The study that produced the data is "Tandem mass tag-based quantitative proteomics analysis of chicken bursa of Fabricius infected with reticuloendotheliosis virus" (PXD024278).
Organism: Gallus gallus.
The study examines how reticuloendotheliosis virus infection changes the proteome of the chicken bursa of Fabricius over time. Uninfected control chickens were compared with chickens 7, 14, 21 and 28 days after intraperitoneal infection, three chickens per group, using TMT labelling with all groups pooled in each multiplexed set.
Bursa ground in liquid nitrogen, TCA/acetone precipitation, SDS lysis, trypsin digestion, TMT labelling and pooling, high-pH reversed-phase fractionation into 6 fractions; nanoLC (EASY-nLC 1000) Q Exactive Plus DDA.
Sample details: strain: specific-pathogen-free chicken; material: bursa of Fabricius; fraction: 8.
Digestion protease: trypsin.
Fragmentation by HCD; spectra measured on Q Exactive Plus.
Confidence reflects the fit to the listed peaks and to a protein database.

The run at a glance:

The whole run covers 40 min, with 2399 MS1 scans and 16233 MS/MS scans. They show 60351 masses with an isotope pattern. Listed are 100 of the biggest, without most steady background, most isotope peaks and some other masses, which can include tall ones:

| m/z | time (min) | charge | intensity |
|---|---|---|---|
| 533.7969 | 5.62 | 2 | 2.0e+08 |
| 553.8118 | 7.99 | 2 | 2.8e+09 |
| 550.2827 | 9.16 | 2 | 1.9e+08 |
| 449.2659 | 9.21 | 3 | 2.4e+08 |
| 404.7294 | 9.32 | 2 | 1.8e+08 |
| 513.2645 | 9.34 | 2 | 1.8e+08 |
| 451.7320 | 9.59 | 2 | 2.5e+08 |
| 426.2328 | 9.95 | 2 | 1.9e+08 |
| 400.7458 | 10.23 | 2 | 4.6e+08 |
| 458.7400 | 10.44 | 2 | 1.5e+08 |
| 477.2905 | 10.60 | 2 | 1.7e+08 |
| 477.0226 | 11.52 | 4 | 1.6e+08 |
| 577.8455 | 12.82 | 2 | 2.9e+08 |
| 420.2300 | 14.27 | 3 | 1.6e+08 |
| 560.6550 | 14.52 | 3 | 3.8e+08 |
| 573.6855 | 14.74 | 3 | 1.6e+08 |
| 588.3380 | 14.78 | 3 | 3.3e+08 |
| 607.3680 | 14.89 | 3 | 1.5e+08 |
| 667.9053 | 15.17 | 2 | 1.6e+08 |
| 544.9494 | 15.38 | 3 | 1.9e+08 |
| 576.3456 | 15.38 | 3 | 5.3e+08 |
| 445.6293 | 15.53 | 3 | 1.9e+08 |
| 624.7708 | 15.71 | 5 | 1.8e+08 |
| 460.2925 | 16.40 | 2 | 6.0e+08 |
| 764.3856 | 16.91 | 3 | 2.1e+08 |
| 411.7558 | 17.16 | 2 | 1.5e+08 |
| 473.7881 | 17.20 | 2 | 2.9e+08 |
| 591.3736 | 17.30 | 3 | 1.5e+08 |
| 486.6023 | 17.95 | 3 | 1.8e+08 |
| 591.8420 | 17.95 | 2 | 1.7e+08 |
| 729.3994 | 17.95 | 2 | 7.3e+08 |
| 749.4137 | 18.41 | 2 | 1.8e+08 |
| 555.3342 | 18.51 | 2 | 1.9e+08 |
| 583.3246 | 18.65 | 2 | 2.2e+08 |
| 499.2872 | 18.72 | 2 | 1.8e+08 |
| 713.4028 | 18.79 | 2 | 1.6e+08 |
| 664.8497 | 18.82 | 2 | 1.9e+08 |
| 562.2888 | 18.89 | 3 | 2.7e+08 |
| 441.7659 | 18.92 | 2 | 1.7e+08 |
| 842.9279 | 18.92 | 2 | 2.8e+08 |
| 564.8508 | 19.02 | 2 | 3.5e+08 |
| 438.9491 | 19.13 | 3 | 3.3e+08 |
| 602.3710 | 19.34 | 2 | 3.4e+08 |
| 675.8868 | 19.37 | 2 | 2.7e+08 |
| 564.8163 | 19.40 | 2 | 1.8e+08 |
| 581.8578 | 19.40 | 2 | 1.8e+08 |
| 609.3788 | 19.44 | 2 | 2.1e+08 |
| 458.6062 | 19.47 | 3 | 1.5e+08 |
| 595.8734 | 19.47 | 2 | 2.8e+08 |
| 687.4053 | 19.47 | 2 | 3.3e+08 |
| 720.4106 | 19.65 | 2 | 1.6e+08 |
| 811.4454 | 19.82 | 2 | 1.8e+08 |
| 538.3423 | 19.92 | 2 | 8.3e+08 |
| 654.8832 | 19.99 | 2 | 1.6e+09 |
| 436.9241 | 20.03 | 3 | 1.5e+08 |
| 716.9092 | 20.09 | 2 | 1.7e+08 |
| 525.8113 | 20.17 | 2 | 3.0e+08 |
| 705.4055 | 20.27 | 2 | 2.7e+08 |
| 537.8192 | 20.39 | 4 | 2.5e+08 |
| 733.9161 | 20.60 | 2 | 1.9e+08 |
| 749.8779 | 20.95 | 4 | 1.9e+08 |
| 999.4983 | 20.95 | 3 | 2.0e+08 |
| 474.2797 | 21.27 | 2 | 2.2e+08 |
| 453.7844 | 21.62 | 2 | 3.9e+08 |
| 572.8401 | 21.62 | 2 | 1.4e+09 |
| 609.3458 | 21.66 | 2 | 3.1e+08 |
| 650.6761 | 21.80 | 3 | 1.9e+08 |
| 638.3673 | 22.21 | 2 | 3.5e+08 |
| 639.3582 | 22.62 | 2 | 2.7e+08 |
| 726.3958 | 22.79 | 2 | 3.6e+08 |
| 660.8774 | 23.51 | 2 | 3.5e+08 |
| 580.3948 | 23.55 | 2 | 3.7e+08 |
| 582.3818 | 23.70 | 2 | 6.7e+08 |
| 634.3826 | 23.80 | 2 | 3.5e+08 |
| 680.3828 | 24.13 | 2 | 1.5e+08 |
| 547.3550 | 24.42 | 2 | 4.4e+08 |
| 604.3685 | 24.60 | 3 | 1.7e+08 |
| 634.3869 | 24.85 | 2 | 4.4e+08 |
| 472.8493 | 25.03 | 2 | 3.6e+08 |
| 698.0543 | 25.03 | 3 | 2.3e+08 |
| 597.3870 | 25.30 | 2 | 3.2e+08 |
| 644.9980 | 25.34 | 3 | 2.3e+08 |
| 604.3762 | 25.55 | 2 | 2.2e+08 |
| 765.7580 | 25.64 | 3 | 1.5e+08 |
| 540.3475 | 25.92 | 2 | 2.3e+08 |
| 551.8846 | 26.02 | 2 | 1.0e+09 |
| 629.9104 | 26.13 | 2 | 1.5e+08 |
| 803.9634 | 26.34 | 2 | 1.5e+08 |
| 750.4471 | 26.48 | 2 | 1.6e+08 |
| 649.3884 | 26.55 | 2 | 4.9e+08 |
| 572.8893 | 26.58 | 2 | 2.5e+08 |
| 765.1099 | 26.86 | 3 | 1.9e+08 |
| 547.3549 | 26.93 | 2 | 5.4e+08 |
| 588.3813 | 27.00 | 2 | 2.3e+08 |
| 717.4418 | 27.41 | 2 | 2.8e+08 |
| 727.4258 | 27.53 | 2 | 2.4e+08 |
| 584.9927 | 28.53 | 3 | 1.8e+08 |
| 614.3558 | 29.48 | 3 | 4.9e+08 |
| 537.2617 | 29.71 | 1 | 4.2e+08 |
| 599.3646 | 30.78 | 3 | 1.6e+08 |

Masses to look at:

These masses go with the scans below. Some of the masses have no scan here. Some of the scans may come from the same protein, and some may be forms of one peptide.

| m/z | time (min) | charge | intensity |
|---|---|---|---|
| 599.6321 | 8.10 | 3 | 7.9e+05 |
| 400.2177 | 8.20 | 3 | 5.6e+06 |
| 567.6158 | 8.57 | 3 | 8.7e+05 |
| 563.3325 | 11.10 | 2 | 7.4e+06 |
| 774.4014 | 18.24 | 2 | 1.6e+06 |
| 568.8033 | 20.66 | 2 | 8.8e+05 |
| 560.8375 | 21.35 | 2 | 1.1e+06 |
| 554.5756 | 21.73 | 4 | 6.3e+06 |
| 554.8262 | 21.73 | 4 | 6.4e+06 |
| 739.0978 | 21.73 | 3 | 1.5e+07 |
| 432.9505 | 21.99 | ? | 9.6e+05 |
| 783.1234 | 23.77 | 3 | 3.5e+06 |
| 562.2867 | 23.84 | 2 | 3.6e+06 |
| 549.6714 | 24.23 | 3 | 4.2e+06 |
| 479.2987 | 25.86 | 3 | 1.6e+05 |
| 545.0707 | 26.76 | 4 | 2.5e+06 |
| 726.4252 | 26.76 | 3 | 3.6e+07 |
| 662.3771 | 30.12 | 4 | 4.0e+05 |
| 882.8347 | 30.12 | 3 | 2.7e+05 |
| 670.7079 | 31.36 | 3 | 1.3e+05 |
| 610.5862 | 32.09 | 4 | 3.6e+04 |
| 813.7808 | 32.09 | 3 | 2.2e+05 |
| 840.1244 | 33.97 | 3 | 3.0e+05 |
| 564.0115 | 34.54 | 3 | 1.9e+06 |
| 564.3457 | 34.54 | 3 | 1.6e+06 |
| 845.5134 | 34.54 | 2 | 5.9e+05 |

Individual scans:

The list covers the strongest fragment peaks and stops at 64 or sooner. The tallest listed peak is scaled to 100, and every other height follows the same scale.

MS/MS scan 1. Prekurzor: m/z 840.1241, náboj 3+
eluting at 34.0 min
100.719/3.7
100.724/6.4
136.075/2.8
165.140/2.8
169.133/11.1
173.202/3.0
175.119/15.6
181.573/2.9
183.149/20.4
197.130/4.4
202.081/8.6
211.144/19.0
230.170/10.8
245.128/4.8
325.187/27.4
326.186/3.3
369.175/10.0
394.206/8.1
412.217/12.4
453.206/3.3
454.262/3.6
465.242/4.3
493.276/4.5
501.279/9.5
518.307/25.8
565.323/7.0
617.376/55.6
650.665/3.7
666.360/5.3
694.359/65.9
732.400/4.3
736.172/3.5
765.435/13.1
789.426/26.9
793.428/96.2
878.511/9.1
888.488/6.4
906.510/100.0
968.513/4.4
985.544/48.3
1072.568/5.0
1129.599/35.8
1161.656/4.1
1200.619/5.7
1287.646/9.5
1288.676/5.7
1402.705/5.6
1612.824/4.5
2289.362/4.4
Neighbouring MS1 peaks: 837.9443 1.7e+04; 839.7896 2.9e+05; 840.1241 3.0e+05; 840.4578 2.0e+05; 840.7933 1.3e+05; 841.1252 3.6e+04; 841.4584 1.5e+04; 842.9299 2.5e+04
Sequence: [+229.1629]-STFEVIPLNSAGSPVGDVPFVR with an M+1 precursor, good, 95%
Peak assignments:
169.133 internal-PV-CO
175.119 y1
183.149 internal-IP-CO
197.130 internal-PV
202.081 internal-NS
211.144 internal-IP
230.170 tag ion
245.128 internal-PF
325.187 internal-PLN
369.175 internal-PVGD
412.217 internal-PLNS
493.276 y9++
501.279 y4-NH3
518.307 y4
617.376 y5
666.360 a4
694.359 b4
732.400 y6
765.435 a5
789.426 y7
793.428 b5
878.511 a6
888.488 y8
906.510 b6
968.513 y9-NH3
985.544 y9
1072.568 y10
1129.599 y11

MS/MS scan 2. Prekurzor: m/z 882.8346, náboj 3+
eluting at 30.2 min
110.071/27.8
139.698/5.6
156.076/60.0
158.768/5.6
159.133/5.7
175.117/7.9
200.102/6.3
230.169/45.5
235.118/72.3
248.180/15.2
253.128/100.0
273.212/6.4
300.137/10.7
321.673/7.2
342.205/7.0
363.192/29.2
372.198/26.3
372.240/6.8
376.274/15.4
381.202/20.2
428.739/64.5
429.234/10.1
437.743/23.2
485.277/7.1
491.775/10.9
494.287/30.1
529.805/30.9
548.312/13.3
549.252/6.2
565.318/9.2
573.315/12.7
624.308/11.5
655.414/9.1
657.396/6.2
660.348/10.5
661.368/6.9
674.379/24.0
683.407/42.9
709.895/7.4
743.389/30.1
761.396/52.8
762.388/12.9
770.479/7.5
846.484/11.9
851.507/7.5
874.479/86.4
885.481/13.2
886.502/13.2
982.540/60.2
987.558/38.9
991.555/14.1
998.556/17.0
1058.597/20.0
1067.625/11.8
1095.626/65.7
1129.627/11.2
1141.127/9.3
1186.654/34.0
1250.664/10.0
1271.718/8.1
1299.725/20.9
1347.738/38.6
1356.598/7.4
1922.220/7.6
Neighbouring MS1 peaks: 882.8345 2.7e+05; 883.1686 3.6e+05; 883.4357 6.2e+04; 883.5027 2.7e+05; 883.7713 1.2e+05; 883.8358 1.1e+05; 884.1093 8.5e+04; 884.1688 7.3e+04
Sequence: [+229.1629]-AASNSTLIAAGLPPMK[+229.1629]PAMIPH, firm, 99%
Peak assignments:
110.071 H immonium
156.076 y1
200.102 internal-AAG
230.169 tag ion
235.118 y2-H2O
253.128 y2
273.212 a1
300.137 internal-PAM
372.240 b2
573.315 b4
657.396 internal-MK[+229.1629]PA
660.348 b5
674.379 y10++
683.407 internal-PPMK[+229.1629]
743.389 b6-H2O
761.396 b6
846.484 a7
874.479 b7
885.481 internal-PMK[+229.1629]PAM
987.558 b8
991.555 b16++
1058.597 b9
1129.627 b10
1141.127 b19++
1186.654 b11
1299.725 b12
1347.738 y10

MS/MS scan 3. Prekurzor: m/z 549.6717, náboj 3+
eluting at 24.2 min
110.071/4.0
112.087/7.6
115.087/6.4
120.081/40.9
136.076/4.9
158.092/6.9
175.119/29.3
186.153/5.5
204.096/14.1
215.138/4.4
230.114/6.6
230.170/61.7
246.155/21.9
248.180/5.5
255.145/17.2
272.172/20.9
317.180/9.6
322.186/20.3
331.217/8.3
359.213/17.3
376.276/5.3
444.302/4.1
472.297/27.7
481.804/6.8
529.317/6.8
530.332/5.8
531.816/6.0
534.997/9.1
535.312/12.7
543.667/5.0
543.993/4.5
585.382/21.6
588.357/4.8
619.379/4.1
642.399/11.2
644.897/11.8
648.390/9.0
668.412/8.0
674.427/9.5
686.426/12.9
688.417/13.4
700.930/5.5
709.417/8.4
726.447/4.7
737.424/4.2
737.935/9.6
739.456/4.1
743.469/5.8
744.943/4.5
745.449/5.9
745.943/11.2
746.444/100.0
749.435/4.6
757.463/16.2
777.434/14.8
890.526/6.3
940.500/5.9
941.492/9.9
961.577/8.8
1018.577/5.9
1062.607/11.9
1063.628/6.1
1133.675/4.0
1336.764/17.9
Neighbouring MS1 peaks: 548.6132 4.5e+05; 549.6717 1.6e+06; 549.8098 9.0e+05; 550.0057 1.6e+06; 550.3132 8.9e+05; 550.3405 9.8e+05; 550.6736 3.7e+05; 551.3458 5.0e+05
Sequence: [+229.1629]-ELLTAFNK[+229.1629]PR, firm, 99%
Peak assignments:
112.087 R-NH3 immonium
120.081 F immonium
158.092 y1-NH3
175.119 y1
215.138 internal-LT
230.170 tag ion
255.145 y2-NH3
272.172 y2
331.217 a1
359.213 b1
444.302 a2
472.297 b2
531.816 y7++
543.667 precursor-H2O+++
543.993 precursor-NH3+++
585.382 b3
588.357 y8++
619.379 internal-FNK[+229.1629]
644.897 y9++
668.412 b4-H2O
686.426 b4
688.417 b8++
726.447 y4-NH3
739.456 b5-H2O
743.469 y4
757.463 b5
890.526 y5
961.577 y6
1018.577 b7
1062.607 y7

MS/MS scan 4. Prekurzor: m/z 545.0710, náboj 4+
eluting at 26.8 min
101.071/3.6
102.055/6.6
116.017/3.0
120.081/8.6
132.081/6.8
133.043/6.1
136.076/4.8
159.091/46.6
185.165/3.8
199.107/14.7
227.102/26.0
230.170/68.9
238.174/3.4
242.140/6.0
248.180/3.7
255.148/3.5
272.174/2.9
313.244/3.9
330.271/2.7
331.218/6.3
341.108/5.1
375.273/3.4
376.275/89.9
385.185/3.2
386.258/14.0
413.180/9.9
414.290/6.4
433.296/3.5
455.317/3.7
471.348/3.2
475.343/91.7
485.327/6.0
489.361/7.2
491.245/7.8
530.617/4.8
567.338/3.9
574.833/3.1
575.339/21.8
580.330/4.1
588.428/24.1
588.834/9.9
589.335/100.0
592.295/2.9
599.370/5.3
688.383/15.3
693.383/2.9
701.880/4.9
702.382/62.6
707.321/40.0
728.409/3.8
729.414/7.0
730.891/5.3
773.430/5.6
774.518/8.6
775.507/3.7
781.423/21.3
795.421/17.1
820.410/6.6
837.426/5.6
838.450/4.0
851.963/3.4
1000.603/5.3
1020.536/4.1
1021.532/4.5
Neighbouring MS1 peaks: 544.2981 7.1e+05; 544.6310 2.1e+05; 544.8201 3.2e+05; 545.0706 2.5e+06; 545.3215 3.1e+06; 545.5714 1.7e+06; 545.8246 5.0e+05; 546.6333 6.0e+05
Sequence: [+229.1629]-TC[+57.0215]TDIK[+229.1629]PEWLVK[+229.1629], firm, 99%
Peak assignments:
102.055 E immonium
133.043 C(cam) immonium
159.091 W immonium
199.107 internal-PE-CO
227.102 internal-PE
230.170 tag ion
238.174 y2++
331.218 b1
376.275 y1
413.180 internal-PEW
455.317 internal-K[+229.1629]P
471.348 internal-IK[+229.1629]
475.343 y2
491.245 b2
580.330 b6-H2O++
588.428 y3
589.335 b6++
592.295 b3
693.383 b8-H2O++
702.382 b8++
707.321 b4
795.421 b9++
820.410 b5
851.963 b10++
1000.603 y6

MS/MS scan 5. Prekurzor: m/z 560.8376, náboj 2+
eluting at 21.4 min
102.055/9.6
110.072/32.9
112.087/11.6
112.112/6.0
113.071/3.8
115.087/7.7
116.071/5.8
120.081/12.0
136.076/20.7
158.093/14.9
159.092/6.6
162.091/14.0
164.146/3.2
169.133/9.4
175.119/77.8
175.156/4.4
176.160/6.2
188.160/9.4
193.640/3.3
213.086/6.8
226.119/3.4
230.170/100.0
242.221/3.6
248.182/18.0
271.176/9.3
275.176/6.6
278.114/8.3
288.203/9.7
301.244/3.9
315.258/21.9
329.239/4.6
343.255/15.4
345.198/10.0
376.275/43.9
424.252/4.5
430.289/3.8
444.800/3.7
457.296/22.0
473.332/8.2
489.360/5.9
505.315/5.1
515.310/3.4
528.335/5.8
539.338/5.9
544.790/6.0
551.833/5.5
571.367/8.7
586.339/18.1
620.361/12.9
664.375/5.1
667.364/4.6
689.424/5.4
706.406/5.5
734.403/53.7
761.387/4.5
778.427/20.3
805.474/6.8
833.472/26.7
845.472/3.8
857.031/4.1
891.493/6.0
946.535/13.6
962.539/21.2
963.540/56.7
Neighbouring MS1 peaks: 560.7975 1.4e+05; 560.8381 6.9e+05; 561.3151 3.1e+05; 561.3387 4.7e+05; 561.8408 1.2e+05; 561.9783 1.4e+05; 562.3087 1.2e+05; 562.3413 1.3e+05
Sequence: [+229.1629]-INYNVLR, good, 85%
Peak assignments:
112.087 R-NH3 immonium
136.076 Y immonium
158.093 y1-NH3
175.119 y1
230.170 tag ion
271.176 y2-NH3
288.203 y2
315.258 a1
343.255 b1
457.296 b2
551.833 precursor-H2O++
620.361 b3
664.375 y5
706.406 a4
734.403 b4
761.387 y6-NH3
778.427 y6
805.474 a5
833.472 b5

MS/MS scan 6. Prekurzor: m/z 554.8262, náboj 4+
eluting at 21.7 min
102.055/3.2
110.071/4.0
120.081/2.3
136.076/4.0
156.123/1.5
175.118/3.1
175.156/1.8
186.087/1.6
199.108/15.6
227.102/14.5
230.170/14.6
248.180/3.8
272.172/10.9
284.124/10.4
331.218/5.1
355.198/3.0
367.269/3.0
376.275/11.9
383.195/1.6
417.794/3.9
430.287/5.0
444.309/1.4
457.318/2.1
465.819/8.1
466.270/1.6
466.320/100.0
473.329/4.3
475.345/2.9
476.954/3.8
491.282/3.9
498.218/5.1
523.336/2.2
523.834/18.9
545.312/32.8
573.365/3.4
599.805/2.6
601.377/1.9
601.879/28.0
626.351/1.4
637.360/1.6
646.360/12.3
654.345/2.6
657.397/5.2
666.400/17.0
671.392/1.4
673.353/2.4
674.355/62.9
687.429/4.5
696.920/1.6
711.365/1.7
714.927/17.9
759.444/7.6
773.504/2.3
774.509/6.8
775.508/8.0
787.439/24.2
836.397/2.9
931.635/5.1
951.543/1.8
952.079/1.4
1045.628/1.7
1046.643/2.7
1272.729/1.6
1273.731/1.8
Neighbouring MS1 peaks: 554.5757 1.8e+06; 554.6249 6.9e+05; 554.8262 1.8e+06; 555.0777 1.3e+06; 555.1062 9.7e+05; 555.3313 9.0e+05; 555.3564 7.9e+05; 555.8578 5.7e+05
Sequence: [+229.1629]-TVDELPEGVDPTK[+229.1629]K[+229.1629] with an M+1 precursor, firm, 99%
Peak assignments:
102.055 E immonium
199.108 internal-PT
227.102 internal-PE
230.170 tag ion
284.124 internal-PEG
331.218 b1
367.269 y2++
376.275 y1
383.195 internal-PEGV
417.794 y3++
430.287 b2
457.318 y4-H2O++
466.320 y4++
476.954 y9+++
498.218 internal-PEGVD
523.834 y5++
545.312 b3
573.365 y6++
601.879 y7++
646.360 a4
657.397 y8-H2O++
666.400 y8++
671.392 internal-DPTK[+229.1629]
674.355 b4
714.927 y9++
759.444 a5
787.439 b5
931.635 y4

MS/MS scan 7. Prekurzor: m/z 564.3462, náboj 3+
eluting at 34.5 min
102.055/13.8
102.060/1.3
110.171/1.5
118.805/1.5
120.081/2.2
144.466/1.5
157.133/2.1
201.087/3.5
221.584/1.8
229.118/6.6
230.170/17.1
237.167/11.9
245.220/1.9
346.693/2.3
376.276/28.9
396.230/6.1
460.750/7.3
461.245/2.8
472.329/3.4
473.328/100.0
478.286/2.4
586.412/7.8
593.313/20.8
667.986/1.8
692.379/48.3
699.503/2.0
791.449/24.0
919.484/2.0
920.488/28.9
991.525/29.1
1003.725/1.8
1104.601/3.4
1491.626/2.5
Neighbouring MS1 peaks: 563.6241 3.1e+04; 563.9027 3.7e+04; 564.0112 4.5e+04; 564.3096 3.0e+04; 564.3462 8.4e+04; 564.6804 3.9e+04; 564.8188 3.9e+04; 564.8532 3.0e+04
Sequence: [+229.1629]-FTDVVEAIIPK[+229.1629] with an M+1 precursor, firm, 99%
Peak assignments:
102.055 E immonium
120.081 F immonium
201.087 internal-EA
229.118 internal-VE
230.170 tag ion
237.167 y2++
376.276 y1
473.328 y2
478.286 b2
586.412 y3
593.313 b3
692.379 b4
699.503 y4
791.449 b5
920.488 b6
991.525 b7

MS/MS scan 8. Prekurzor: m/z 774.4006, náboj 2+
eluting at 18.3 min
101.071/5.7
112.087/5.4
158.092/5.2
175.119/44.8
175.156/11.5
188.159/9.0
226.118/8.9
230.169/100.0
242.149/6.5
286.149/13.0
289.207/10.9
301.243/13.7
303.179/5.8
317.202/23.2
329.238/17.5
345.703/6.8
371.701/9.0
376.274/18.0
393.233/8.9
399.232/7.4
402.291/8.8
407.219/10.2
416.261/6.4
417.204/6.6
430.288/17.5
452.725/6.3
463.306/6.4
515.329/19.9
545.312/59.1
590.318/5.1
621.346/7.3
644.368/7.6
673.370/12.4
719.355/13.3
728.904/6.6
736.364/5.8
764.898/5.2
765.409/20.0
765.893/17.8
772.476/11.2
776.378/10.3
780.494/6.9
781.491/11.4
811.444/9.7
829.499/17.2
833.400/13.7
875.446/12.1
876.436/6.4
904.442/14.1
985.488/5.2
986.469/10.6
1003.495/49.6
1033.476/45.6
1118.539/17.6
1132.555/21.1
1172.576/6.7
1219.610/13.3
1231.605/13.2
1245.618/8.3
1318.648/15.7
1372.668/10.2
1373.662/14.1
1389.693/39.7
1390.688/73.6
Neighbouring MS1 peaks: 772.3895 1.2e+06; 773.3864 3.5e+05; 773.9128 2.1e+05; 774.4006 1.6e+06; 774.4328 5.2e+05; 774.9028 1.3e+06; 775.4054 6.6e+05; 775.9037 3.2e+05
Sequence: [+229.1629]-SLDQC[+57.0215]AEVLQR, good, 90%
Peak assignments:
101.071 Q immonium
112.087 R-NH3 immonium
158.092 y1-NH3
175.119 y1
230.169 tag ion
242.149 internal-LQ
286.149 y2-NH3
289.207 a1
303.179 y2
317.202 b1
399.232 y3-NH3
402.291 a2
416.261 y3
430.288 b2
515.329 y4
545.312 b3
644.368 y5
673.370 b4
765.409 precursor-H2O++
765.893 precursor-NH3++
833.400 b5
875.446 y7
904.442 b6
985.488 y8-H2O
986.469 y8-NH3
1003.495 y8
1033.476 b7
1118.539 y9
1132.555 b8
1231.605 y10
1245.618 b9

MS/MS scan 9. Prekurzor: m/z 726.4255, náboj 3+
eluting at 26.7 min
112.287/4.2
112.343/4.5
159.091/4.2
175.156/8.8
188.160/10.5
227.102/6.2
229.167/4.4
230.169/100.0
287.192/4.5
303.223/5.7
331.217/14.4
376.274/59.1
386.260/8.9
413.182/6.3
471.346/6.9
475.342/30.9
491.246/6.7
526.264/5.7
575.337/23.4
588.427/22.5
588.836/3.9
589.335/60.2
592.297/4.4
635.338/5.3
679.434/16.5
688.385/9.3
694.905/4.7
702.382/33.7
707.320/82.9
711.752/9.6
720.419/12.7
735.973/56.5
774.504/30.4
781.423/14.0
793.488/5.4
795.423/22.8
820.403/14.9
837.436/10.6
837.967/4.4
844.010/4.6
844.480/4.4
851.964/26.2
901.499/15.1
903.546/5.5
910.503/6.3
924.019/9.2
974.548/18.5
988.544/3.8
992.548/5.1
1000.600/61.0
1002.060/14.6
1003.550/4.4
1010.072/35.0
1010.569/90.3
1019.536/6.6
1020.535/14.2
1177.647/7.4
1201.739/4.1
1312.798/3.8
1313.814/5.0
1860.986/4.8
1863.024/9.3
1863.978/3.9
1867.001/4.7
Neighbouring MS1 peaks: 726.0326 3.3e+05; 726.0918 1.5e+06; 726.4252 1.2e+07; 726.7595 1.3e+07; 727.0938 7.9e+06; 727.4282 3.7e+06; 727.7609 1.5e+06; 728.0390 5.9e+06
Same neutral mass as scan 4, in a different charge state and at about the same time. Shared peaks include scan 4's b6++, b8++, b9++, b10++, y1, y2, y3 and y6.
Sequence: [+229.1629]-TC[+57.0215]TDIK[+229.1629]PEWLVK[+229.1629], firm, 99%
Peak assignments:
159.091 W immonium
227.102 internal-PE
230.169 tag ion
303.223 a1
331.217 b1
376.274 y1
413.182 internal-PEW
471.346 internal-IK[+229.1629]
475.342 y2
491.246 b2
526.264 internal-PEWL
588.427 y3
589.335 b6++
592.297 b3
679.434 y7++
702.382 b8++
707.320 b4
720.419 precursor-H2O+++
735.973 y8++
774.504 y4
793.488 y9++
795.423 b9++
820.403 b5
844.010 y10++
851.964 b10++
901.499 b11++
903.546 y5
924.019 y11++
1000.600 y6

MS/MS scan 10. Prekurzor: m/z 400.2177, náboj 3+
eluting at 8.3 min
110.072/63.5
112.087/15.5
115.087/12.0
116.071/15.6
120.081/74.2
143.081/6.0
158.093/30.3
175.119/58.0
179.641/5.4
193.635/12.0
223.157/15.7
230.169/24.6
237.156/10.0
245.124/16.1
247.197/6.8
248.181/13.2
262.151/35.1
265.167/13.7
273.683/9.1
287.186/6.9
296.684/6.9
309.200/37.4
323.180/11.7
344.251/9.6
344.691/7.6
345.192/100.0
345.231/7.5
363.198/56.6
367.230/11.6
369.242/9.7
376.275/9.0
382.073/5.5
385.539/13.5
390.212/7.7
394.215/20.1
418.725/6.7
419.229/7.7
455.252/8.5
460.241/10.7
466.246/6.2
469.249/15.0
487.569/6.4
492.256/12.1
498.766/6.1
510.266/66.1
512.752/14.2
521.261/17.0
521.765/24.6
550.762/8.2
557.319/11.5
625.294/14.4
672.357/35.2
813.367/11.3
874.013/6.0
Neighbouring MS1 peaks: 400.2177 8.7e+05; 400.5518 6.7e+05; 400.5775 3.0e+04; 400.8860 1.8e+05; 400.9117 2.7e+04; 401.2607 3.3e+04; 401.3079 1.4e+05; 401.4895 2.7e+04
Sequence: [+229.1629]-RSTDFTSR, firm, 99%
Peak assignments:
112.087 R-NH3 immonium
120.081 F immonium
158.093 y1-NH3
175.119 y1
230.169 tag ion
237.156 b2++
245.124 y2-NH3
262.151 y2
345.192 b4++
363.198 y3
394.215 precursor-H2O+++
418.725 b5++
460.241 b6-H2O++
469.249 b6++
492.256 y4-H2O
510.266 y4
557.319 b3-NH3
625.294 y5
672.357 b4-NH3
813.367 y7

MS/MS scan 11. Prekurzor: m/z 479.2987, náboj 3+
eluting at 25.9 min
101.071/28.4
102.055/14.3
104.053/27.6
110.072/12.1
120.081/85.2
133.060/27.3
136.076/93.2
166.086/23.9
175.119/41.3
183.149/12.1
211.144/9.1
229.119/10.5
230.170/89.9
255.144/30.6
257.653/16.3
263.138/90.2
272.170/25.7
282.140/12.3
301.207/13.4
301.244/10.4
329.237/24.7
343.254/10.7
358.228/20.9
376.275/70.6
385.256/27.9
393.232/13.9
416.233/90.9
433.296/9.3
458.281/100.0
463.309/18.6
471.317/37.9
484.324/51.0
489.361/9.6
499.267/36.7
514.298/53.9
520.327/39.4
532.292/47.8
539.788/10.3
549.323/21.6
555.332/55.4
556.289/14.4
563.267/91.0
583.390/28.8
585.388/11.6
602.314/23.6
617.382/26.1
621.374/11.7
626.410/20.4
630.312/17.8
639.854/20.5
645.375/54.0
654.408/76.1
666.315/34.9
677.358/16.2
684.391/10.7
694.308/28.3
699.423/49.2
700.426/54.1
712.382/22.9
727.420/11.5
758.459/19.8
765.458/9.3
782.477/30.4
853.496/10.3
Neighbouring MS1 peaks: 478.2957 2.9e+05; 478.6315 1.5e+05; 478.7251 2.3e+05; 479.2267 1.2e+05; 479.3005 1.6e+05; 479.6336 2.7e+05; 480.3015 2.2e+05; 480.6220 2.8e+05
Sequence: [+229.1629]-VEPVQAVVLPR, firm, 99%
Peak assignments:
101.071 Q immonium
102.055 E immonium
175.119 y1
230.170 tag ion
255.144 y2-NH3
272.170 y2
301.244 a1
329.237 b1
385.256 y3
458.281 b2
484.324 y4
555.332 b3
583.390 y5
626.410 a4
654.408 b4
765.458 y7-NH3
782.477 y7
853.496 b6
Looks chimeric with: [+229.1629]-ASSGLLYPLER/3 at m/z 478.94, with y4 514.298, b4 532.292, b5 645.375, y5 677.358, b6 758.459

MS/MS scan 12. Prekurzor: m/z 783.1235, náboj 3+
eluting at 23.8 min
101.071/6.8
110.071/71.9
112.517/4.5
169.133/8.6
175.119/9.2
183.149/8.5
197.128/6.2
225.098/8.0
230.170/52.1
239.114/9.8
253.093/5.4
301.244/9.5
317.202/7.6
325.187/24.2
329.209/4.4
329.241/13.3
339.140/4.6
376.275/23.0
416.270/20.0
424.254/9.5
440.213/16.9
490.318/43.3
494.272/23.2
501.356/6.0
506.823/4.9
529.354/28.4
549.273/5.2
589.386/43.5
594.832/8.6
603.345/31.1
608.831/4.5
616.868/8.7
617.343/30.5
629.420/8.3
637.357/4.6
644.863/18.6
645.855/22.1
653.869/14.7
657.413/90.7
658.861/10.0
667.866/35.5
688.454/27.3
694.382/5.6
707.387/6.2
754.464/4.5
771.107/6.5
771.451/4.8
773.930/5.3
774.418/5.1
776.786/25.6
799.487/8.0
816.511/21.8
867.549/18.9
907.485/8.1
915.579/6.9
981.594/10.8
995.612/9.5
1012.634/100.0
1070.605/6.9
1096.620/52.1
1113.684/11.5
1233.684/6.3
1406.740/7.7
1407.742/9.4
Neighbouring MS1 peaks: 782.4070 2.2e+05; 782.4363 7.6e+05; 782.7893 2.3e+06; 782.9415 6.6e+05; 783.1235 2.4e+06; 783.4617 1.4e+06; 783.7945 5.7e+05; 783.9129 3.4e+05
Sequence: [+229.1629]-VSIQPINDHTPVQVVNK[+229.1629] with an M+1 precursor, firm, 99%
Peak assignments:
101.071 Q immonium
110.071 H immonium
169.133 internal-PV-CO
197.128 internal-PV
225.098 internal-DH-CO
230.170 tag ion
239.114 internal-HT
253.093 internal-DH
301.244 a1
325.187 internal-PIN
329.241 b1
376.275 y1
416.270 b2
424.254 internal-PVQV
440.213 internal-PIND
490.318 y2
501.356 a3
506.823 y7++
529.354 b3
589.386 y3
608.831 b9-NH3++
616.868 y9-H2O++
617.343 b9++
629.420 a4
657.413 b4
658.861 b10-H2O++
667.866 b10++
688.454 y4
707.387 b11-H2O++
754.464 b5
776.786 precursor-H2O+++
799.487 y5-NH3
816.511 y5
867.549 b6
915.579 y6
981.594 b7
995.612 y7-NH3
1012.634 y7
1096.620 b8
1113.684 y8
1233.684 b9

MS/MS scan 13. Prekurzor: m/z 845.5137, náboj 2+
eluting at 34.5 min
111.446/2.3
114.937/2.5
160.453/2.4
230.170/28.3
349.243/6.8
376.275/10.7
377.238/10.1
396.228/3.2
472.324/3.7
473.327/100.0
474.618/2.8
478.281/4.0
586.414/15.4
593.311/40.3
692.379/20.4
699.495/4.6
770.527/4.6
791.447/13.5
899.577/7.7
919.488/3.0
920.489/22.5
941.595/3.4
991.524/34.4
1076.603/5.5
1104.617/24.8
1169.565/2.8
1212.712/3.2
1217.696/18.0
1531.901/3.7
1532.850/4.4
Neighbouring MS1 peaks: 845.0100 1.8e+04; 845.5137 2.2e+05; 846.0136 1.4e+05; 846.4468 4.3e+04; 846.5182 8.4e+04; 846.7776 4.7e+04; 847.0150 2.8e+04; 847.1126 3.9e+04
Sequence: [+229.1629]-FTDVVEAIIPK[+229.1629], firm, 99%
Peak assignments:
230.170 tag ion
349.243 a1
376.275 y1
377.238 b1
473.327 y2
478.281 b2
586.414 y3
593.311 b3
692.379 b4
699.495 y4
770.527 y5
791.447 b5
899.577 y6
920.489 b6
991.524 b7
1104.617 b8
1217.696 b9

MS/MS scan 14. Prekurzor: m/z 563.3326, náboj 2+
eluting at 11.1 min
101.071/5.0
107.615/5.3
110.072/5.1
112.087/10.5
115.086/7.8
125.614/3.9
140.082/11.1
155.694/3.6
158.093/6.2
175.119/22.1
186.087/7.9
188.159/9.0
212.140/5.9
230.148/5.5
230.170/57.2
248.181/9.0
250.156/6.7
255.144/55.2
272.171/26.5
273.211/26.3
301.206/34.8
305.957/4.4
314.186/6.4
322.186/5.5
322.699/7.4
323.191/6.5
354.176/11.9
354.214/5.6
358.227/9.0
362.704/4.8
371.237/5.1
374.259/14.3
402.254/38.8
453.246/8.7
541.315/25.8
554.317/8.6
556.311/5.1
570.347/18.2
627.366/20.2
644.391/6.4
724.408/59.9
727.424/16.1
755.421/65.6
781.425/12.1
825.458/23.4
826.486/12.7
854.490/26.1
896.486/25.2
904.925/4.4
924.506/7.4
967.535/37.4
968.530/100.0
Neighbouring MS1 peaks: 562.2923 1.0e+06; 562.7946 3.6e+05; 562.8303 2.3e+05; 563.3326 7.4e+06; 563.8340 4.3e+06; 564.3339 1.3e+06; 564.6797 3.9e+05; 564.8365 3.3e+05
Sequence: [+229.1629]-ATPAGQVPR, firm, 99%
Peak assignments:
101.071 Q immonium
112.087 R-NH3 immonium
158.093 y1-NH3
175.119 y1
186.087 internal-GQ
230.170 tag ion
250.156 y4++
255.144 y2-NH3
272.171 y2
273.211 a1
301.206 b1
314.186 y6++
354.176 internal-PAGQ
354.214 y3-NH3
362.704 y7++
371.237 y3
374.259 a2
402.254 b2
453.246 internal-PAGQV
554.317 precursor-H2O++
556.311 y5
570.347 b4
627.366 b5
724.408 y7
727.424 a6
755.421 b6
825.458 y8
854.490 b7

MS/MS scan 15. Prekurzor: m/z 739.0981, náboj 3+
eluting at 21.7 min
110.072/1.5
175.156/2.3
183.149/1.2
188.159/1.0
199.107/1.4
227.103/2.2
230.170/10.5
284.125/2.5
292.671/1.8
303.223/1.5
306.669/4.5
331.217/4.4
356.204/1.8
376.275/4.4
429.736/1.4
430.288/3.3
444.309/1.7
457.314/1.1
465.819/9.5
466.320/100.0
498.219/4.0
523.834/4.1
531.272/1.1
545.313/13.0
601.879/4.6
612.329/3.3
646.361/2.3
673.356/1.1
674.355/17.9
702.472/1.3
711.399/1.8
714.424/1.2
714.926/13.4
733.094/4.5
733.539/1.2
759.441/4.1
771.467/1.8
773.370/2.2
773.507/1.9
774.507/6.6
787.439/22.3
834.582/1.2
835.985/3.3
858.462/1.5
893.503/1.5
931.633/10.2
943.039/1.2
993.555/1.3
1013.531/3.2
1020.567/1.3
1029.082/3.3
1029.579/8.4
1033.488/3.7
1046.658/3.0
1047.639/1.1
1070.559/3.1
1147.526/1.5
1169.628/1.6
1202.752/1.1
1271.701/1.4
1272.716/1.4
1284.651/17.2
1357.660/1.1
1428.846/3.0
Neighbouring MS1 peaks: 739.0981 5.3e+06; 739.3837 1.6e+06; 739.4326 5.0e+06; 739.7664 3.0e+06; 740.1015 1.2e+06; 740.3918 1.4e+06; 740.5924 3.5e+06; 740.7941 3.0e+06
Sequence: [+229.1629]-TVDELPEGVDPTK[+229.1629]K[+229.1629], firm, 99%
Peak assignments:
199.107 internal-PT
227.103 internal-PE
230.170 tag ion
284.125 internal-PEG
303.223 a1
331.217 b1
376.275 y1
430.288 b2
457.314 y4-H2O++
466.320 y4++
498.219 internal-PEGVD
523.834 y5++
545.313 b3
601.879 y7++
646.361 a4
674.355 b4
714.926 y9++
733.094 precursor-H2O+++
733.539 y2
759.441 a5
771.467 y10++
787.439 b5
834.582 y3
835.985 y11++
893.503 y12++
931.633 y4
943.039 y13++
1013.531 b7
1046.658 y5
1070.559 b8
1169.628 b9
1202.752 y7
1284.651 b10
1428.846 y9

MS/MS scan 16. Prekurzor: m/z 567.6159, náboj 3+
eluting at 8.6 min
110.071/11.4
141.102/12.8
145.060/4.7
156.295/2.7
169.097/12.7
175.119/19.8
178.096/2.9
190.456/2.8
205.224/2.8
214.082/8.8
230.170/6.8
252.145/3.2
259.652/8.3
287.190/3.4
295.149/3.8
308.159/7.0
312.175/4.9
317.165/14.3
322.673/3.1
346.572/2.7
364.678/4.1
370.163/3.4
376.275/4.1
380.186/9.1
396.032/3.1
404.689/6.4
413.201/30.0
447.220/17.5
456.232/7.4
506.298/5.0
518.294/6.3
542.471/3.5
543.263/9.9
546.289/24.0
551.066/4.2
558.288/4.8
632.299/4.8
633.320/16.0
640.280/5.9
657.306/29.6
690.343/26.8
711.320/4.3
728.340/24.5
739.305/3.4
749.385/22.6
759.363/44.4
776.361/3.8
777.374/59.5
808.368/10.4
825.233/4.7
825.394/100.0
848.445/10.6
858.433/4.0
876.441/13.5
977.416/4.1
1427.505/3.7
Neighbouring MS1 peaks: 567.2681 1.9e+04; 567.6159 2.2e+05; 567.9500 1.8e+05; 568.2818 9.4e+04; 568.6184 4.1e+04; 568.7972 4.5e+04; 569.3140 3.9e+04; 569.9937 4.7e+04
Sequence: [+229.1629]-GC[+57.0215]VSGSVPANSGSHR, firm, 99%
Peak assignments:
110.071 H immonium
141.102 internal-PA-CO
145.060 internal-SG
169.097 internal-PA
175.119 y1
230.170 tag ion
287.190 b1
295.149 y2-NH3
312.175 y2
364.678 y7++
404.689 y8-NH3++
413.201 y8++
447.220 b2
456.232 y4
518.294 a3
543.263 y5
546.289 b3
633.320 b4
640.280 y6-NH3
657.306 y6
690.343 b5
711.320 y7-NH3
728.340 y7
749.385 a6
759.363 b6-H2O
777.374 b6
808.368 y8-NH3
825.394 y8
848.445 a7
858.433 b7-H2O
876.441 b7

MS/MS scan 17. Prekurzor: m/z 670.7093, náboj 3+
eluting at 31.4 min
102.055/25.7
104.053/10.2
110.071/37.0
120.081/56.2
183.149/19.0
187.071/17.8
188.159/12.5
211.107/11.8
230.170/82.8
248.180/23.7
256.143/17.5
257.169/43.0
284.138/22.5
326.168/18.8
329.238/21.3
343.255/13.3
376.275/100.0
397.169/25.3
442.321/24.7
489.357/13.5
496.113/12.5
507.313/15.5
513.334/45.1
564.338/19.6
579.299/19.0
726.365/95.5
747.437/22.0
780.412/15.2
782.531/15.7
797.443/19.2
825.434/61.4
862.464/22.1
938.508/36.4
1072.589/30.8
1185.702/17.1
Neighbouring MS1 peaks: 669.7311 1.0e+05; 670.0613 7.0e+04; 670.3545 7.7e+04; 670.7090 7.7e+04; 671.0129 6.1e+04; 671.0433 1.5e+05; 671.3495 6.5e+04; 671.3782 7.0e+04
Sequence: [+229.1629]-YGEFVLPLDSFHK[+229.1629], good, 95%
Peak assignments:
102.055 E immonium
110.071 H immonium
120.081 F immonium
187.071 internal-GE
230.170 tag ion
257.169 y2++
376.275 y1
513.334 y2
579.299 b3
726.365 b4
747.437 y4
797.443 a5
825.434 b5
862.464 y5
938.508 b6
1072.589 y7
1185.702 y8

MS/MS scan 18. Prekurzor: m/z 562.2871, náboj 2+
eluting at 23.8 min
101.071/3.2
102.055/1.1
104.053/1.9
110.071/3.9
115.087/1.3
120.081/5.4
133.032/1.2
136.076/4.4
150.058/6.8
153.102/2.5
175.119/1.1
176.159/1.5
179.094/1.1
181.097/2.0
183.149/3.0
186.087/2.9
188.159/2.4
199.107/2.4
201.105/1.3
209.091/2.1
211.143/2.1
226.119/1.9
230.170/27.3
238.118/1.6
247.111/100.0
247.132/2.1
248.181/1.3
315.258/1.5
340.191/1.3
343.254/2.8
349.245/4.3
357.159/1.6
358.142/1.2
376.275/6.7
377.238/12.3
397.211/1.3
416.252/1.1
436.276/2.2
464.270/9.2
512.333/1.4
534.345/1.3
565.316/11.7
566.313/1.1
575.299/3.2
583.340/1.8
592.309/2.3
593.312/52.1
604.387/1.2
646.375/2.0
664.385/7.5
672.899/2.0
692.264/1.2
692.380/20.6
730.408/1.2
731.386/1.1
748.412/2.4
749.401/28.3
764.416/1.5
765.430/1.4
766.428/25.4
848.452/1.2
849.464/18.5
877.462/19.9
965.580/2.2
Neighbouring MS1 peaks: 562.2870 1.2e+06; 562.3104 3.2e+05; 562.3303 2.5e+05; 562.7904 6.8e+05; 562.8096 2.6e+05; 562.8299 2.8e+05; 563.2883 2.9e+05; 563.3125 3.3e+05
Sequence: [+229.1629]-FSEVGQPM, firm, 99%
Peak assignments:
101.071 Q immonium
102.055 E immonium
104.053 M immonium
120.081 F immonium
150.058 y1
186.087 internal-GQ
226.119 internal-QP
230.170 tag ion
247.111 y2
349.245 a1
357.159 y3-H2O
358.142 y3-NH3
377.238 b1
436.276 a2
464.270 b2
565.316 a3
575.299 b3-H2O
593.312 b3
664.385 a4
692.380 b4
731.386 b5-H2O
749.401 b5
849.464 a6
877.462 b6

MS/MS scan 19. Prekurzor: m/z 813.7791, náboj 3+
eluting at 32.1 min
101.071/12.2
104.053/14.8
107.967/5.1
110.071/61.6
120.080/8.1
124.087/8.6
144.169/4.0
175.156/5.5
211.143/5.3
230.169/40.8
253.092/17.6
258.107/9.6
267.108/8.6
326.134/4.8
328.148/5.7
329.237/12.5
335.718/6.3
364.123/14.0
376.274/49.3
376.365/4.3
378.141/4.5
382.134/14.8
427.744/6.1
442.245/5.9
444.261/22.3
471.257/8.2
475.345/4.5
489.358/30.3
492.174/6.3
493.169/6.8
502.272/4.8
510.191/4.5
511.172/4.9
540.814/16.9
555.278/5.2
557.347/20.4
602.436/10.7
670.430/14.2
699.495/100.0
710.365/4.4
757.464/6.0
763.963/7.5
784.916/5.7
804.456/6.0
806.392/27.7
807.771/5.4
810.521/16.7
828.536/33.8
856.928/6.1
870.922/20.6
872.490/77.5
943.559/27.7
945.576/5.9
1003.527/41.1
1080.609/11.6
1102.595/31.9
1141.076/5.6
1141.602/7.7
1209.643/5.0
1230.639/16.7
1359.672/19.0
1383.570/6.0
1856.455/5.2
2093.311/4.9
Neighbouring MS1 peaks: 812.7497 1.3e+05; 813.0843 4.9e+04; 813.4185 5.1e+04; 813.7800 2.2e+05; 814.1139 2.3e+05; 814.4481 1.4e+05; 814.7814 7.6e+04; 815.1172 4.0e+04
Sequence: [+229.1629]-VDLLSDMVQEHDEPILK[+229.1629], firm, 99%
Peak assignments:
101.071 Q immonium
104.053 M immonium
110.071 H immonium
211.143 internal-PI
230.169 tag ion
253.092 internal-HD
258.107 internal-QE
267.108 internal-EH
329.237 b1
364.123 internal-EHD-H2O
376.274 y1
382.134 internal-EHD
444.261 b2
489.358 y2
510.191 internal-QEHD
511.172 internal-EHDE
540.814 y7++
557.347 b3
602.436 y3
670.430 b4
699.495 y4
757.464 b5
806.392 b12++
807.771 precursor-H2O+++
810.521 y5-H2O
828.536 y5
870.922 b13++
872.490 b6
943.559 y6
1003.527 b7
1080.609 y7
1102.595 b8

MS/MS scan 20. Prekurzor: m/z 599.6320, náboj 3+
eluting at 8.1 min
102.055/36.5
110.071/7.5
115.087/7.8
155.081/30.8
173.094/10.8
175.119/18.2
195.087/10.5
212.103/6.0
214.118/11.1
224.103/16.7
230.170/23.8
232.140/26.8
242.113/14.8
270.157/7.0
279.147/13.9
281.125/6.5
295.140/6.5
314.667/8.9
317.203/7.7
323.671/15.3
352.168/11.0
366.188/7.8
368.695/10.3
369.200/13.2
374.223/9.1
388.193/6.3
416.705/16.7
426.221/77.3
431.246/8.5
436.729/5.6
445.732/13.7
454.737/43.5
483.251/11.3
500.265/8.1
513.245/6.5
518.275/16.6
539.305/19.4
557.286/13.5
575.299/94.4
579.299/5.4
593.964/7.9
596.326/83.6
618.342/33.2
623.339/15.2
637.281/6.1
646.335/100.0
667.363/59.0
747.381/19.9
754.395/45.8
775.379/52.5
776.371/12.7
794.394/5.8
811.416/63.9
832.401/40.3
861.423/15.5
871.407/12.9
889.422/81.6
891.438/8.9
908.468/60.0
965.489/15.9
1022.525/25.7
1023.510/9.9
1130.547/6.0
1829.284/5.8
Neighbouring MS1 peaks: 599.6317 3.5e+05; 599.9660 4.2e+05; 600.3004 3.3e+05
Sequence: [+229.1629]-SGGSGAEGGPGSAGIGHGR, firm, 99%
Peak assignments:
102.055 E immonium
110.071 H immonium
155.081 internal-GP
175.119 y1
195.087 internal-GH
212.103 internal-GGP
224.103 internal-PGS-H2O
230.170 tag ion
232.140 y2
242.113 internal-PGS
270.157 y5++
317.203 b1
352.168 y3-NH3
368.695 y8-H2O++
369.200 y3
374.223 b2
426.221 y4
431.246 b3
445.732 y10-H2O++
454.737 y10++
483.251 y11++
500.265 b4-H2O
518.275 b4
539.305 y5
557.286 b5-H2O
575.299 b5
579.299 y6-NH3
593.964 precursor-NH3+++
596.326 y6
618.342 a6
646.335 b6
667.363 y7
747.381 a7
754.395 y8
775.379 b7
794.394 y9-NH3
811.416 y9
832.401 b8
861.423 a9
871.407 b9-H2O
889.422 b9
891.438 y10-NH3
908.468 y10
965.489 y11

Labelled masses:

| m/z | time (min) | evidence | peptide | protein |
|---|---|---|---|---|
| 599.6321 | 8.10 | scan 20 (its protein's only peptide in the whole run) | [+229.1629]-SGGSGAEGGPGSAGIGHGR | ZNF503 (rests on one peptide) |
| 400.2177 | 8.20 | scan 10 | [+229.1629]-RSTDFTSR | ATP-dependent RNA helicase DHX15 (Q5F3A9) |
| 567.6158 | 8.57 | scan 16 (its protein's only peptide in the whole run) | [+229.1629]-GC[+57.0215]VSGSVPANSGSHR | ZC3H12A (rests on one peptide) |
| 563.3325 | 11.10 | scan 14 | [+229.1629]-ATPAGQVPR | RPP38 |
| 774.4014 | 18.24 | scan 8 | [+229.1629]-SLDQC[+57.0215]AEVLQR | ZGPAT |
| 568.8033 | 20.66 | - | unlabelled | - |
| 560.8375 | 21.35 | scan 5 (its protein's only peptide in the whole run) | [+229.1629]-INYNVLR | BRF1 (rests on one peptide) |
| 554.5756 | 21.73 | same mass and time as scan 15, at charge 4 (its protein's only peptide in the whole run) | [+229.1629]-TVDELPEGVDPTK[+229.1629]K[+229.1629] | VILL (rests on one peptide) |
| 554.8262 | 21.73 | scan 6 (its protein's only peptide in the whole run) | [+229.1629]-TVDELPEGVDPTK[+229.1629]K[+229.1629] with an M+1 precursor | VILL (rests on one peptide) |
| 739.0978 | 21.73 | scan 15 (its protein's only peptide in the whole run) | [+229.1629]-TVDELPEGVDPTK[+229.1629]K[+229.1629] | VILL (rests on one peptide) |
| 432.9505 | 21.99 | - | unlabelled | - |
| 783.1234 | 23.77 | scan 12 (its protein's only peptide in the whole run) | [+229.1629]-VSIQPINDHTPVQVVNK[+229.1629] with an M+1 precursor | CSPG4 (rests on one peptide) |
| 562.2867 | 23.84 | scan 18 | [+229.1629]-FSEVGQPM | NAP1L1 |
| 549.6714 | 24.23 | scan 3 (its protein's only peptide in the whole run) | [+229.1629]-ELLTAFNK[+229.1629]PR | SERPINB10 (rests on one peptide) |
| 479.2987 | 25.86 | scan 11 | [+229.1629]-VEPVQAVVLPR | ZGPAT |
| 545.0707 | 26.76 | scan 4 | [+229.1629]-TC[+57.0215]TDIK[+229.1629]PEWLVK[+229.1629] | ATP-dependent RNA helicase DHX15 (Q5F3A9) |
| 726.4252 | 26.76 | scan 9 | [+229.1629]-TC[+57.0215]TDIK[+229.1629]PEWLVK[+229.1629] | ATP-dependent RNA helicase DHX15 (Q5F3A9) |
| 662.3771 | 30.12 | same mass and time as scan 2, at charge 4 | [+229.1629]-AASNSTLIAAGLPPMK[+229.1629]PAMIPH | ATP-dependent RNA helicase DHX15 (Q5F3A9) |
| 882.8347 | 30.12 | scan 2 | [+229.1629]-AASNSTLIAAGLPPMK[+229.1629]PAMIPH | ATP-dependent RNA helicase DHX15 (Q5F3A9) |
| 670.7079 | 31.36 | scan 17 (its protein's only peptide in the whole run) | [+229.1629]-YGEFVLPLDSFHK[+229.1629] | METTL4 (rests on one peptide) |
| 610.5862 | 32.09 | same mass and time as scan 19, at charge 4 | [+229.1629]-VDLLSDMVQEHDEPILK[+229.1629] | NAP1L1 |
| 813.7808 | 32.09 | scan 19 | [+229.1629]-VDLLSDMVQEHDEPILK[+229.1629] | NAP1L1 |
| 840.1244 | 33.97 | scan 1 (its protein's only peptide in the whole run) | [+229.1629]-STFEVIPLNSAGSPVGDVPFVR with an M+1 precursor | DIP2B (rests on one peptide) |
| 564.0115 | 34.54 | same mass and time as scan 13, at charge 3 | [+229.1629]-FTDVVEAIIPK[+229.1629] | RPP38 |
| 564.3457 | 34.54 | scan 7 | [+229.1629]-FTDVVEAIIPK[+229.1629] with an M+1 precursor | RPP38 |
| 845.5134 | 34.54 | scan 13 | [+229.1629]-FTDVVEAIIPK[+229.1629] | RPP38 |

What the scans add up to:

- Scans 2, 4, 9 and 10: 3 peptides of ATP-dependent RNA helicase DHX15 (RCJMB04_24b10, Q5F3A9). These scans cover residues 59-80, 643-650 and 716-727 of its 762 residues.
- Scans 7, 13 and 14: 2 peptides of Ribonuclease P/MRP subunit p38 (RPP38, A0A8V0XHF2). These scans cover residues 226-234 and 260-270 of its 357 residues.
- Scans 8 and 11: 2 peptides of Zinc finger CCCH-type with G patch domain-containing protein (ZGPAT, A0A8V1A871). These scans cover residues 367-377 and 380-390 of its 542 residues.
- Scans 18 and 19: 2 peptides of Nucleosome assembly protein 1 like 1 (NAP1L1, E1BZS2). These scans cover residues 179-195 and 204-211 of its 393 residues.